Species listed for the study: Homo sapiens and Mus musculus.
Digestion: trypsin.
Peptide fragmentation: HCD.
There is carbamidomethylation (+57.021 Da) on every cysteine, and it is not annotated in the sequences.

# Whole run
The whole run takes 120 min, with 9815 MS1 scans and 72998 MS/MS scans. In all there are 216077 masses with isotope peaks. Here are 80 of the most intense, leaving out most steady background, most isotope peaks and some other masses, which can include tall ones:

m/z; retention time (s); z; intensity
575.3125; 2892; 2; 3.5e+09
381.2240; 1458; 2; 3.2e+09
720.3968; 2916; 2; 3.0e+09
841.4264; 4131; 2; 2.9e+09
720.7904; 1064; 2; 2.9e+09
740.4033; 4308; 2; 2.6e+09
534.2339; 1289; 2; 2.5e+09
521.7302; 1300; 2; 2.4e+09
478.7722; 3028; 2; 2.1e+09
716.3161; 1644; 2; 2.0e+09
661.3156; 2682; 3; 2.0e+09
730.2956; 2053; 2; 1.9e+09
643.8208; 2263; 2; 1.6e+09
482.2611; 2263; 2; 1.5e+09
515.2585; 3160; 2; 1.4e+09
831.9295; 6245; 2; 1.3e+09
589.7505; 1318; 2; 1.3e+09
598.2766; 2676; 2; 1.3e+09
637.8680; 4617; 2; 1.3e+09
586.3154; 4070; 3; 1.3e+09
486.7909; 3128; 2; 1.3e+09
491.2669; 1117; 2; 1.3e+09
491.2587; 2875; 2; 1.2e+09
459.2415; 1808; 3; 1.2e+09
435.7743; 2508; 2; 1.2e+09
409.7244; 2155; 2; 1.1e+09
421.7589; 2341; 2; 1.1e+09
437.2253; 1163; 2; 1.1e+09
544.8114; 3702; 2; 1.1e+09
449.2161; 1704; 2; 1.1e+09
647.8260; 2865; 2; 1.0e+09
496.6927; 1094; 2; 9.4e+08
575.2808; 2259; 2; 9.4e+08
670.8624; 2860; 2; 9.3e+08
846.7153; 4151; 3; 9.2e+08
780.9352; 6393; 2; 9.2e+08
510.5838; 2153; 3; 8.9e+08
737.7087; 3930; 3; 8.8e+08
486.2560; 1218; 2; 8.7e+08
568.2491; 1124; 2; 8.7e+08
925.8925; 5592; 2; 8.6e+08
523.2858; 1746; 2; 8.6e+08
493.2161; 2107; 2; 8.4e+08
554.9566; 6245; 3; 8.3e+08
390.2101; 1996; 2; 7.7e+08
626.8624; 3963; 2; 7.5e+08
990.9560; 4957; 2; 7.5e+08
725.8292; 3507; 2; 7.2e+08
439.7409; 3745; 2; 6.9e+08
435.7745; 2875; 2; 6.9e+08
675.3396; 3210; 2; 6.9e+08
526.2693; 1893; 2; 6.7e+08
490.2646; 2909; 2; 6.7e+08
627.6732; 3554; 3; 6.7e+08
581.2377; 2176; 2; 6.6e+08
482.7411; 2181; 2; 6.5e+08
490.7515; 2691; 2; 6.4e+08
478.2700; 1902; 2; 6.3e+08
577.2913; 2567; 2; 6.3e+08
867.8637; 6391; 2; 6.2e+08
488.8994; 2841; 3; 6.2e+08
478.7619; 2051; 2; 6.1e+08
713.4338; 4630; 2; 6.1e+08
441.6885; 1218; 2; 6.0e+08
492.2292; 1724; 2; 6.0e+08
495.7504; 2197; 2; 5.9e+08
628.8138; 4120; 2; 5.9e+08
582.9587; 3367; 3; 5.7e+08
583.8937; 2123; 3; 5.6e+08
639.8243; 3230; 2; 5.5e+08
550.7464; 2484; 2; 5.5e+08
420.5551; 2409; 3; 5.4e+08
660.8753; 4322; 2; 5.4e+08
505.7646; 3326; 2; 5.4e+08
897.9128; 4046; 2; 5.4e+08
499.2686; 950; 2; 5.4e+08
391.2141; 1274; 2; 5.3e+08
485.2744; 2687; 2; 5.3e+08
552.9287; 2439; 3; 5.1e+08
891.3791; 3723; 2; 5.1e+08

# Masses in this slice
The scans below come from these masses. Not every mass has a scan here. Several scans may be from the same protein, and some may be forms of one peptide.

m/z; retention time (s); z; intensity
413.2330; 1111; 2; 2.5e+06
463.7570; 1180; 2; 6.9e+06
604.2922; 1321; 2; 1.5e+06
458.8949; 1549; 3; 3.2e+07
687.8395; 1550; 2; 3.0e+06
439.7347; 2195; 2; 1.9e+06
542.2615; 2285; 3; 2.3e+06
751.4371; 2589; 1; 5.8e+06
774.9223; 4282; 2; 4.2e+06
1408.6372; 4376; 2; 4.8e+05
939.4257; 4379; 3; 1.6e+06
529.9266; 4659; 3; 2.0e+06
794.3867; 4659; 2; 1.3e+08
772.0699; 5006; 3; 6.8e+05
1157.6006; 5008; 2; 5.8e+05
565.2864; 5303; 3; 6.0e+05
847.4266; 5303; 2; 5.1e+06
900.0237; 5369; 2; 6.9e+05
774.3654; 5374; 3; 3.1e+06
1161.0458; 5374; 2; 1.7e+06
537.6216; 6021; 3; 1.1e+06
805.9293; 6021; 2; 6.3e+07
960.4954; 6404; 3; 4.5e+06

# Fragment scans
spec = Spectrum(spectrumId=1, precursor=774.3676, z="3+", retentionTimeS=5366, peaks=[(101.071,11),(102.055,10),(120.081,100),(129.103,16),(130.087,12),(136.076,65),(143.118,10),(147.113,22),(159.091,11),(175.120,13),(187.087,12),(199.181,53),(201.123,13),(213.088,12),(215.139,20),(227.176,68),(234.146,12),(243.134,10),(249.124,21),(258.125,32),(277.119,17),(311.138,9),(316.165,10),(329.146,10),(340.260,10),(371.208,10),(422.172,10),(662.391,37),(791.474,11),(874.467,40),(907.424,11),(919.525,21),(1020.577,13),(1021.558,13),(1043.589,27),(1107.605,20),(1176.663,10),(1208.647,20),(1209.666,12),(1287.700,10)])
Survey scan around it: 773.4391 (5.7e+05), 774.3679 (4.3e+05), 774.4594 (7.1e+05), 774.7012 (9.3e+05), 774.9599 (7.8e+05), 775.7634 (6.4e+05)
Peptide call: EFYFAEAQEANFPDPAFISK, 0.90
Peak identities: 101.071 Q immonium, 102.055 a1, 120.081 F immonium, 129.103 y1-H2O, 130.087 y1-NH3, 136.076 Y immonium, 147.113 y1, 201.123 int IS, 213.088 int PD, 234.146 y2, 249.124 a2, 277.119 b2, 311.138 int FY, 316.165 int PAF, 329.146 int EAQ, 422.172 b3-H2O, 662.391 y6, 874.467 y8
Probably mixed in: LLLTSTGAGFIDVIK (2+), giving 227.176 b2, 340.260 b3, 919.525 y9, 1020.577 y10, 1107.605 y11, 1208.647 y12

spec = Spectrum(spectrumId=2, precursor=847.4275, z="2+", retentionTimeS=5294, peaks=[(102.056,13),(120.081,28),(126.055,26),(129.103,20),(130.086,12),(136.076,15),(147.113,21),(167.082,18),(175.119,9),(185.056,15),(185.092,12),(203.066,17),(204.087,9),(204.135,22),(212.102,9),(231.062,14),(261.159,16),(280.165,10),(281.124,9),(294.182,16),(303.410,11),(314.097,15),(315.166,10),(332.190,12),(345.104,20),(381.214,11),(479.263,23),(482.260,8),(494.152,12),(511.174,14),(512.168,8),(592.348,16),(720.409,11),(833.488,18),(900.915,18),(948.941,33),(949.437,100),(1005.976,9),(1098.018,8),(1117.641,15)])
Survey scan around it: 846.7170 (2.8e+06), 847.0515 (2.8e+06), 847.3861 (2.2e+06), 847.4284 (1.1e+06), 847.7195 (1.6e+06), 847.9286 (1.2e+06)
Peptide call: DSESSAGNILQLFQGK, 0.99
Peak identities: 102.056 E immonium, 120.081 F immonium, 129.103 y1-H2O, 130.086 y1-NH3, 147.113 y1, 185.056 b2-H2O, 203.066 b2, 204.135 y2, 314.097 b3-H2O, 315.166 y3-NH3, 332.190 y3, 479.263 y4, 592.348 y5, 720.409 y6, 833.488 y7, 1117.641 y10

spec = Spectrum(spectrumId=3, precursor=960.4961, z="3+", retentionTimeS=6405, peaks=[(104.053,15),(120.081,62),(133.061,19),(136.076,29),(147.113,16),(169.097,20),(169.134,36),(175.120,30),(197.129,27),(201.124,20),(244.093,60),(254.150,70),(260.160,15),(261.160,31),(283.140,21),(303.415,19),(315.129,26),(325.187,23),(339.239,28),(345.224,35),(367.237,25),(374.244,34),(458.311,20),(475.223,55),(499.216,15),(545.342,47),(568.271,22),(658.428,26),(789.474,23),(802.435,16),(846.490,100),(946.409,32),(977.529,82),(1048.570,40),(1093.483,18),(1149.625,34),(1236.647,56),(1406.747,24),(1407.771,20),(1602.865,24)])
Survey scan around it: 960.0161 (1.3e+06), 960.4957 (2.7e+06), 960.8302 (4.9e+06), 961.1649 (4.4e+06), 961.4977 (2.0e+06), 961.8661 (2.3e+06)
Peptide call: DQATTSDNLFIAPVGISTAMGMISLGLR, 0.99
Peak identities: 104.053 M immonium, 120.081 F immonium, 169.097 int AP, 169.134 int PV-CO, 175.120 y1, 197.129 int PV, 201.124 int IS, 244.093 b2, 254.150 int PVG, 261.160 int LF, 315.129 b3, 325.187 int APVG, 345.224 y3, 367.237 int PVGI, 374.244 int LFI, 458.311 y4, 499.216 b5-H2O, 545.342 y5, 658.428 y6, 789.474 y7, 846.490 y8, 946.409 b9, 977.529 y9, 1048.570 y10, 1093.483 b10, 1149.625 y11, 1236.647 y12, 1406.747 y14, 1602.865 y16

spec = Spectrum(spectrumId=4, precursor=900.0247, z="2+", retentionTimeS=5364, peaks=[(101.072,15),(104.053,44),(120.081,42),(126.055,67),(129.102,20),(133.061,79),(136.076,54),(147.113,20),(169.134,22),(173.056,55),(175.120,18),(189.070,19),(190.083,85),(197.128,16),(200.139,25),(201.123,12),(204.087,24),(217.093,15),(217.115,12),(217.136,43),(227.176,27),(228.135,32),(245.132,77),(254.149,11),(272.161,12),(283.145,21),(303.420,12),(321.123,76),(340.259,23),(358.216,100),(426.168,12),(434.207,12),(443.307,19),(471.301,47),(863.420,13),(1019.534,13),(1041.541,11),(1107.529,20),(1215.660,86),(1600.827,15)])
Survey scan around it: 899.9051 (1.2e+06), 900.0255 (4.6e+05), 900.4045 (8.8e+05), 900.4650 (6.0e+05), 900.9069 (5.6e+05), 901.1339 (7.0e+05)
Peptide call: MIILLPVGTASVSQIEK, 0.90
Peak identities: 101.072 Q immonium, 104.053 M immonium, 129.102 y1-H2O, 147.113 y1, 217.136 a2, 245.132 b2, 254.149 int PVG, 340.259 int IIL, 358.216 b3, 443.307 a4, 471.301 b4, 1019.534 y10, 1215.660 y12

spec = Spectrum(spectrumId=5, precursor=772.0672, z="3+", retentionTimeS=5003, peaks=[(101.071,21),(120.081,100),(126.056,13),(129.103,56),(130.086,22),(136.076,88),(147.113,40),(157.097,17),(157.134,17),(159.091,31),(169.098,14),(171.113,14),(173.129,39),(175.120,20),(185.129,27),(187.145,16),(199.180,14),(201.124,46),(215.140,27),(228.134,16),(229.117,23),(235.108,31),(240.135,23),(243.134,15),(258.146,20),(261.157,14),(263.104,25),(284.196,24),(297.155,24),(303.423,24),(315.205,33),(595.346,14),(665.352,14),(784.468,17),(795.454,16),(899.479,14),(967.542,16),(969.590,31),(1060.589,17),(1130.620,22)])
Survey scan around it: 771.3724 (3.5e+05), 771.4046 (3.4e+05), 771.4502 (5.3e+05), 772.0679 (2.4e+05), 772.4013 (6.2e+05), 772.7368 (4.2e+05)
Peptide call: GVTVSDLEPAQSYTATVTTVFK, 0.90
Peak identities: 101.071 Q immonium, 120.081 F immonium, 129.103 a2, 130.086 y1-NH3, 136.076 Y immonium, 147.113 y1, 157.097 b2, 169.098 int PA, 173.129 int VT-CO, 201.124 int VT, 215.140 int LE-CO, 229.117 int DL, 240.135 b3-H2O, 243.134 int LE, 258.146 b3, 297.155 int PAQ, 595.346 y5, 795.454 y7, 967.542 y9, 1130.620 y10

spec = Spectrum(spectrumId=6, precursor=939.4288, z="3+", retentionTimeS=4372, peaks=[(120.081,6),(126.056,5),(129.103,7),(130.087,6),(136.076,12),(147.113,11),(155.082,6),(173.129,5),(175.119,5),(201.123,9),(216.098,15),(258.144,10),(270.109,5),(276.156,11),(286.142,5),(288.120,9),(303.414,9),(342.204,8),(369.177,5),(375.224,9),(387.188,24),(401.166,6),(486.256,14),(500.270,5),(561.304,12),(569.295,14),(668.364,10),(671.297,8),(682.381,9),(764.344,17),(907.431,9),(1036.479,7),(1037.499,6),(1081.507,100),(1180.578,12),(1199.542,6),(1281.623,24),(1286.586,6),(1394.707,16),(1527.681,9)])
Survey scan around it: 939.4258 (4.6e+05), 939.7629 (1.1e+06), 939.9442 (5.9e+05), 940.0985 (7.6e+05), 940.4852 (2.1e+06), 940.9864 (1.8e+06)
Peptide call: NTADTSVTVDGLDPGSSYECSVWVEK, 0.90
Peak identities: 129.103 y1-H2O, 130.087 y1-NH3, 136.076 Y immonium, 147.113 y1, 216.098 b2, 258.144 y2-H2O, 270.109 b3-NH3, 276.156 y2, 286.142 int DGL, 288.120 int TAD, 375.224 y3, 401.166 int DGLD, 561.304 y4, 671.297 b7-H2O, 764.344 y13 2+, 907.431 y7, 1036.479 y8, 1199.542 y9, 1527.681 y13

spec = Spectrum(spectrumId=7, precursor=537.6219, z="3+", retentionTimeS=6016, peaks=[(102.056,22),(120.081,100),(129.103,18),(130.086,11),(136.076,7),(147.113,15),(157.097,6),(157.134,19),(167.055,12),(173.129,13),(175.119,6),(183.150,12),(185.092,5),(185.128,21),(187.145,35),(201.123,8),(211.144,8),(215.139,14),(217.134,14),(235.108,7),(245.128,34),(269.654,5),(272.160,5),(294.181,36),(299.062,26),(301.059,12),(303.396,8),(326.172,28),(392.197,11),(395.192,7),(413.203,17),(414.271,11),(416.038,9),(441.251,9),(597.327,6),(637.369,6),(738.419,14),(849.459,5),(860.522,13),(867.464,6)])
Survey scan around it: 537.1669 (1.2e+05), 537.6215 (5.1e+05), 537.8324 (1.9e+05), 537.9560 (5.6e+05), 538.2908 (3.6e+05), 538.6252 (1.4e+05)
Peptide call: LASPLDFETVPFFK, 0.99
Peak identities: 102.056 E immonium, 120.081 F immonium, 129.103 y1-H2O, 130.086 y1-NH3, 147.113 y1, 157.097 int SP-CO, 157.134 a2, 173.129 int TV-CO, 183.150 int PL-CO, 185.092 int SP, 185.128 b2, 201.123 int TV, 211.144 int PL, 217.134 int PF-CO, 245.128 int PF, 269.654 y4 2+, 272.160 b3, 294.181 y2, 326.172 int PLD, 392.197 int PFF, 413.203 int SPLD, 441.251 y3, 597.327 b6, 637.369 y5, 738.419 y6, 849.459 y7-H2O, 867.464 y7

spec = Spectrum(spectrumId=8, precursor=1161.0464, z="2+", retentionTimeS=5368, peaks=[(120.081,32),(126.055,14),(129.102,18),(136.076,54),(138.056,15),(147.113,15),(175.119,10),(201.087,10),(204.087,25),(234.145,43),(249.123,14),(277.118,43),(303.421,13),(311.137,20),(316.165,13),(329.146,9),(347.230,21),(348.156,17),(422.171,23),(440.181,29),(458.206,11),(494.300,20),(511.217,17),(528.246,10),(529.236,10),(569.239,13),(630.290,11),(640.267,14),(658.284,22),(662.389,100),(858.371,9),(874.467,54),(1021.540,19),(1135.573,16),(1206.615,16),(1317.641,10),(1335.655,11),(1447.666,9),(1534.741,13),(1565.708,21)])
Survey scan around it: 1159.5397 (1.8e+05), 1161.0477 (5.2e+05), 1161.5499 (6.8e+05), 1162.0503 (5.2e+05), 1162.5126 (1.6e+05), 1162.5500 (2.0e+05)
Same neutral mass as scan 1, in a different charge state and at about the same time. The peaks in common include scan 1's b2, y1, y2, y6 and y8.
Peptide call: EFYFAEAQEANFPDPAFISK, 0.99
Peak identities: 120.081 F immonium, 129.102 y1-H2O, 136.076 Y immonium, 147.113 y1, 201.087 int AE, 234.145 y2, 249.123 a2, 277.118 b2, 311.137 int FY, 316.165 int PAF, 329.146 int EAQ, 347.230 y3, 348.156 int FAE, 422.171 b3-H2O, 440.181 b3, 458.206 int FYF, 494.300 y4, 511.217 int YFAE, 528.246 int PDPAF, 569.239 b4-H2O, 630.290 a5, 640.267 b5-H2O, 658.284 b5, 662.389 y6, 858.371 b7, 874.467 y8, 1021.540 y9, 1135.573 y10, 1206.615 y11, 1317.641 y12-H2O, 1335.655 y12, 1534.741 y14

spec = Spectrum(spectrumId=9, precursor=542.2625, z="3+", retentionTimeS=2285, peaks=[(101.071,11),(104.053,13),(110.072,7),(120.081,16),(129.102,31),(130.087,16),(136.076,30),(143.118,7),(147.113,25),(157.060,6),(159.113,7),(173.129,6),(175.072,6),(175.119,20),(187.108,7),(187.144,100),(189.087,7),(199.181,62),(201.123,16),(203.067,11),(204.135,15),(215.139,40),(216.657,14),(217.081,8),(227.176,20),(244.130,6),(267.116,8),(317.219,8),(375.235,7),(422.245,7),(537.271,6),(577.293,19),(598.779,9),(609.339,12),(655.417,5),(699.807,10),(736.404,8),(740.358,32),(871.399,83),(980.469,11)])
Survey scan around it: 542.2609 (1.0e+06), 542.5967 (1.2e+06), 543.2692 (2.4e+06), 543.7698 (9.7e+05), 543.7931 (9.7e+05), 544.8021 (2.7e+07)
Peptide call: LLSDN(deam)TDEAKDFQK, 0.95
Peak identities: 101.071 Q immonium, 120.081 F immonium, 129.102 y1-H2O, 130.087 y1-NH3, 147.113 y1, 199.181 a2, 227.176 b2, 422.245 y3, 537.271 y4, 598.779 y10 2+, 699.807 y12 2+, 736.404 y6, 980.469 y8

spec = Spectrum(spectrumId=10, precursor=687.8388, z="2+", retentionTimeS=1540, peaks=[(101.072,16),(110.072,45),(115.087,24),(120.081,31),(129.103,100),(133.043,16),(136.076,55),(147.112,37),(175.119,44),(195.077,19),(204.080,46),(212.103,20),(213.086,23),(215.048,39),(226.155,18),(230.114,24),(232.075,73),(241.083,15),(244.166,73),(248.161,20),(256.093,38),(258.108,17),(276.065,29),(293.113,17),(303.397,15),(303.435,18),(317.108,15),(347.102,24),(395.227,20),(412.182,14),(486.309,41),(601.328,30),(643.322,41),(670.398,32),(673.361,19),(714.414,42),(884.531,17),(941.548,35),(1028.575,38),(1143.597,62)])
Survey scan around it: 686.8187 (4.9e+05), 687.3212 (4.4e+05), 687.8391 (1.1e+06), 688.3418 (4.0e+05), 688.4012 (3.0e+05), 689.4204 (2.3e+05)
Peptide call: ACDSGGILDNKPK, 0.99
Peak identities: 129.103 y1-H2O, 133.043 C(cam) immonium, 147.112 y1, 204.080 a2, 226.155 y2-H2O, 232.075 b2, 244.166 y2, 276.065 int CD, 317.108 int DSGG, 347.102 b3, 486.309 y4, 601.328 y5, 643.322 y12-H2O 2+, 714.414 y6, 884.531 y8, 941.548 y9, 1028.575 y10, 1143.597 y11

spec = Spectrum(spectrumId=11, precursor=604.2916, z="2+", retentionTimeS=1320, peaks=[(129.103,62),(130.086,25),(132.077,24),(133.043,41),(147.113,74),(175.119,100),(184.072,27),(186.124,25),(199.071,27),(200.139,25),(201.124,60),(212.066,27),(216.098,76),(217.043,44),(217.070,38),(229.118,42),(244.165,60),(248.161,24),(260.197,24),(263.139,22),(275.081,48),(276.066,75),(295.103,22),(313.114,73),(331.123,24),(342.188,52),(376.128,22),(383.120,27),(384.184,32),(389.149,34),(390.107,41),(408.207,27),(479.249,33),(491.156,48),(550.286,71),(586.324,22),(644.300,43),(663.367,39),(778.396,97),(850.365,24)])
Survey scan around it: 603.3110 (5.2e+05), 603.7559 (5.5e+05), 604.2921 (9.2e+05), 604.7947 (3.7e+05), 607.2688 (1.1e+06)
Peptide call: ESNVDIAASSSK, 0.90
Peak identities: 129.103 y1-H2O, 130.086 y1-NH3, 147.113 y1, 199.071 b2-H2O, 313.114 b3-H2O, 331.123 b3, 408.207 y4, 479.249 y5, 550.286 y6, 663.367 y7, 778.396 y8

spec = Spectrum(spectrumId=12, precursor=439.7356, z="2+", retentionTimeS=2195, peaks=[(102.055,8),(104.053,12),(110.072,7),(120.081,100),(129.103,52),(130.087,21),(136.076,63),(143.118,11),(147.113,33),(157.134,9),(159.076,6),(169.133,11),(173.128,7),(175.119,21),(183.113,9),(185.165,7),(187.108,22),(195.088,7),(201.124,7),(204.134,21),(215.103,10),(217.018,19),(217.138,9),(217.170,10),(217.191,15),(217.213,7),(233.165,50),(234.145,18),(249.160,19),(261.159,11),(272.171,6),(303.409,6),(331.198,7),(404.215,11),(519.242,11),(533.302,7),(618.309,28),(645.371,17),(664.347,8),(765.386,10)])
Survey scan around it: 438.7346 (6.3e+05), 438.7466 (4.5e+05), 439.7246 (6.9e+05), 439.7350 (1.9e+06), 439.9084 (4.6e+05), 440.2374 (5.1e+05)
Peptide call: no confident match

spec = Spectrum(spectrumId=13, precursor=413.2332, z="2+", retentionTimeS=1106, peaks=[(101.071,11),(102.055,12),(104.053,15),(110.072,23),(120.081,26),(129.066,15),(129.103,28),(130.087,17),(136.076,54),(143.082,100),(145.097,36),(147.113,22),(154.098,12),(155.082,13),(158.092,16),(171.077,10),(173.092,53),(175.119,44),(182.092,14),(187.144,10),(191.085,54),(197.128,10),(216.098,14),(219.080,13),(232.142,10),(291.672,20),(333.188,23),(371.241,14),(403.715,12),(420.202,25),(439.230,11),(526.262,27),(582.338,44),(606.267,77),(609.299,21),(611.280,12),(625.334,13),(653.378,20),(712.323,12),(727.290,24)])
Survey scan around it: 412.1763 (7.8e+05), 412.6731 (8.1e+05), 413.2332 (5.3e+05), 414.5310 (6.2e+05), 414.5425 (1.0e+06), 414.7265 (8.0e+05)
Peptide call: TAAPNPVR, 0.95
Peak identities: 145.097 a2, 155.082 b2-H2O, 158.092 y1-NH3, 173.092 b2, 175.119 y1, 291.672 y5 2+, 371.241 y3, 582.338 y5, 653.378 y6

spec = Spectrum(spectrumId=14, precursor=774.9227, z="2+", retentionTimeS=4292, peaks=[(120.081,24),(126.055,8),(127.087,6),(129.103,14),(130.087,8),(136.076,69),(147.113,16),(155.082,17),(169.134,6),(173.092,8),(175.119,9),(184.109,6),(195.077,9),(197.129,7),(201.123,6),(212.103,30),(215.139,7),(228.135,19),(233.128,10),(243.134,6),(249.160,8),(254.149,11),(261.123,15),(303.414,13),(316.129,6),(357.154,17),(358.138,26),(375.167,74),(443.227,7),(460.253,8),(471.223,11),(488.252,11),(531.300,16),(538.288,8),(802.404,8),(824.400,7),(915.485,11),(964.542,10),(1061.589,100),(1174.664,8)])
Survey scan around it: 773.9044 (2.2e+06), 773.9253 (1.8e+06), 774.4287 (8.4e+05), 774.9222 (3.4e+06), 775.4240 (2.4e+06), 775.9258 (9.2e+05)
Peptide call: NPYLPPETITYLK, 0.90
Peak identities: 129.103 y1-H2O, 130.087 y1-NH3, 136.076 Y immonium, 147.113 y1, 184.109 a2, 195.077 b2-NH3, 197.129 int TI-H2O, 212.103 b2, 215.139 int TI, 233.128 int PY-CO, 261.123 int PY, 357.154 b3-H2O, 358.138 b3-NH3, 375.167 b3, 460.253 a4, 471.223 b4-NH3, 488.252 b4, 531.300 y9 2+, 538.288 int PPETI, 964.542 y8, 1061.589 y9, 1174.664 y10

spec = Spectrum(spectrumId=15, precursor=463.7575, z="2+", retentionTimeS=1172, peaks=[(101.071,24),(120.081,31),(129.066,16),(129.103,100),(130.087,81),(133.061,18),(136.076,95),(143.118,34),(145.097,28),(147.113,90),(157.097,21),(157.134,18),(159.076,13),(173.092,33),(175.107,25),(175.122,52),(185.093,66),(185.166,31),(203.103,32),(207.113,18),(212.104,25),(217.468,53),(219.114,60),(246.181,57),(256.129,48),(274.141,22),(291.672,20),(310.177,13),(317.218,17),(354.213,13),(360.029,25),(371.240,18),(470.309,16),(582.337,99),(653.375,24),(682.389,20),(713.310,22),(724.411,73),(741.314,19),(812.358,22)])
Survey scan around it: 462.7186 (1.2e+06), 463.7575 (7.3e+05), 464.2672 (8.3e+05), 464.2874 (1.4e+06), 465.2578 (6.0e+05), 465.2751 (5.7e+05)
Relative to scan 13, this peptide measures about 101.05 Da heavier. Recurring here: scan 13's y1, y3, y5, y5 2+ and y6. Moved by the same mass: scan 13's b2 to 274.141 (b3 here).
Peptide call: TTAAPNPVR, 0.99
Peak identities: 175.107 a2, 175.122 y1, 185.093 b2-H2O, 203.103 b2, 256.129 b3-H2O, 274.141 b3, 291.672 y5 2+, 354.213 y3-NH3, 371.240 y3, 582.337 y5, 653.375 y6, 724.411 y7

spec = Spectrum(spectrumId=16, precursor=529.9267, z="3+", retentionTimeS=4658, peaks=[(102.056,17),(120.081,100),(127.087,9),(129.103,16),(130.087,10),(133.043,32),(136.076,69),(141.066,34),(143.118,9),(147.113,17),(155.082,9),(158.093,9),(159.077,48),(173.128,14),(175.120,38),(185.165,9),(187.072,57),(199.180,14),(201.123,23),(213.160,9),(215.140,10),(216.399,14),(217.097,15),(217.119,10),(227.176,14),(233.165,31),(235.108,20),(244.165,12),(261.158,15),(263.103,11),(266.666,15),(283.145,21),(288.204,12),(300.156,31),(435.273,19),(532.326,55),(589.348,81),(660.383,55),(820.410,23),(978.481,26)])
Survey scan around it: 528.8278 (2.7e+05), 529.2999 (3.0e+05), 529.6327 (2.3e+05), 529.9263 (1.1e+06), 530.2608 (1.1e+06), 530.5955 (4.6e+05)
Peptide call: GELFYGTCAGPFLR, 0.99
Peak identities: 102.056 E immonium, 120.081 F immonium, 127.087 int GP-CO, 133.043 C(cam) immonium, 136.076 Y immonium, 155.082 int GP, 158.093 y1-NH3, 159.077 a2, 175.120 y1, 187.072 b2, 233.165 int LF-CO, 261.158 int LF, 266.666 y4 2+, 288.204 y2, 300.156 b3, 435.273 y3, 532.326 y4, 589.348 y5, 660.383 y6, 820.410 y7, 978.481 y9

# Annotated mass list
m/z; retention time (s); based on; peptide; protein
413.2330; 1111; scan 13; TAAPNPVR; Ptprh
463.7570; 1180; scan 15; TTAAPNPVR; Ptprh
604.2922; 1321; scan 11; ESNVDIAASSSK; Slc37a2
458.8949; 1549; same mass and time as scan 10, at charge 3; ACDSGGILDNKPK; Cdhr2
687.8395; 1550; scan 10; ACDSGGILDNKPK; Cdhr2
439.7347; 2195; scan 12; unlabelled; -
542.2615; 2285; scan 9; LLSDN(deam)TDEAKDFQK; Tspan8
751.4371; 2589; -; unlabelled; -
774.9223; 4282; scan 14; NPYLPPETITYLK; Apod
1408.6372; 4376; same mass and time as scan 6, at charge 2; NTADTSVTVDGLDPGSSYECSVWVEK; Ptprh
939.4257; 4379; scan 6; NTADTSVTVDGLDPGSSYECSVWVEK; Ptprh
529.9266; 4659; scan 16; GELFYGTCAGPFLR; Defa21 (or a close relative)
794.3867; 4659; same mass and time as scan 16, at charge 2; GELFYGTCAGPFLR; Defa21 (or a close relative)
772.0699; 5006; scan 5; GVTVSDLEPAQSYTATVTTVFK; Ptprh
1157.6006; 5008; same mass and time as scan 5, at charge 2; GVTVSDLEPAQSYTATVTTVFK; Ptprh
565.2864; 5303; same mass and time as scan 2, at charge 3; DSESSAGNILQLFQGK; Serpind1
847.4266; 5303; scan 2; DSESSAGNILQLFQGK; Serpind1
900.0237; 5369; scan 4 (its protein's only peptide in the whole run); MIILLPVGTASVSQIEK; Serpinb11 (rests on one peptide)
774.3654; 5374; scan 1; EFYFAEAQEANFPDPAFISK; Serpind1
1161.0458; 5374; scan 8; EFYFAEAQEANFPDPAFISK; Serpind1
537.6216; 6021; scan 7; LASPLDFETVPFFK; Cdhr2
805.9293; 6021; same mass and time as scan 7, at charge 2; LASPLDFETVPFFK; Cdhr2
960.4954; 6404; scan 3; DQATTSDNLFIAPVGISTAMGMISLGLR; Serpind1

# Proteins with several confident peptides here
- Scans 1, 2, 3 and 8: 3 peptides of Heparin cofactor 2 (Serpind1, P49182, Mus musculus). These scans cover residues 84-99, 122-149 and 221-240 of its 478 residues.
- Scans 5, 6, 13 and 15: 4 peptides of Receptor-type tyrosine-protein phosphatase H (Ptprh, E9Q0N2, Mus musculus). These scans cover residues 63-71, 204-229 and 566-587 of its 971 residues.
- Scans 7 and 10: 2 peptides of Cadherin-related family member 2 (Cdhr2, E9Q7P9, Mus musculus). These scans cover residues 81-94 and 206-218 of its 1308 residues.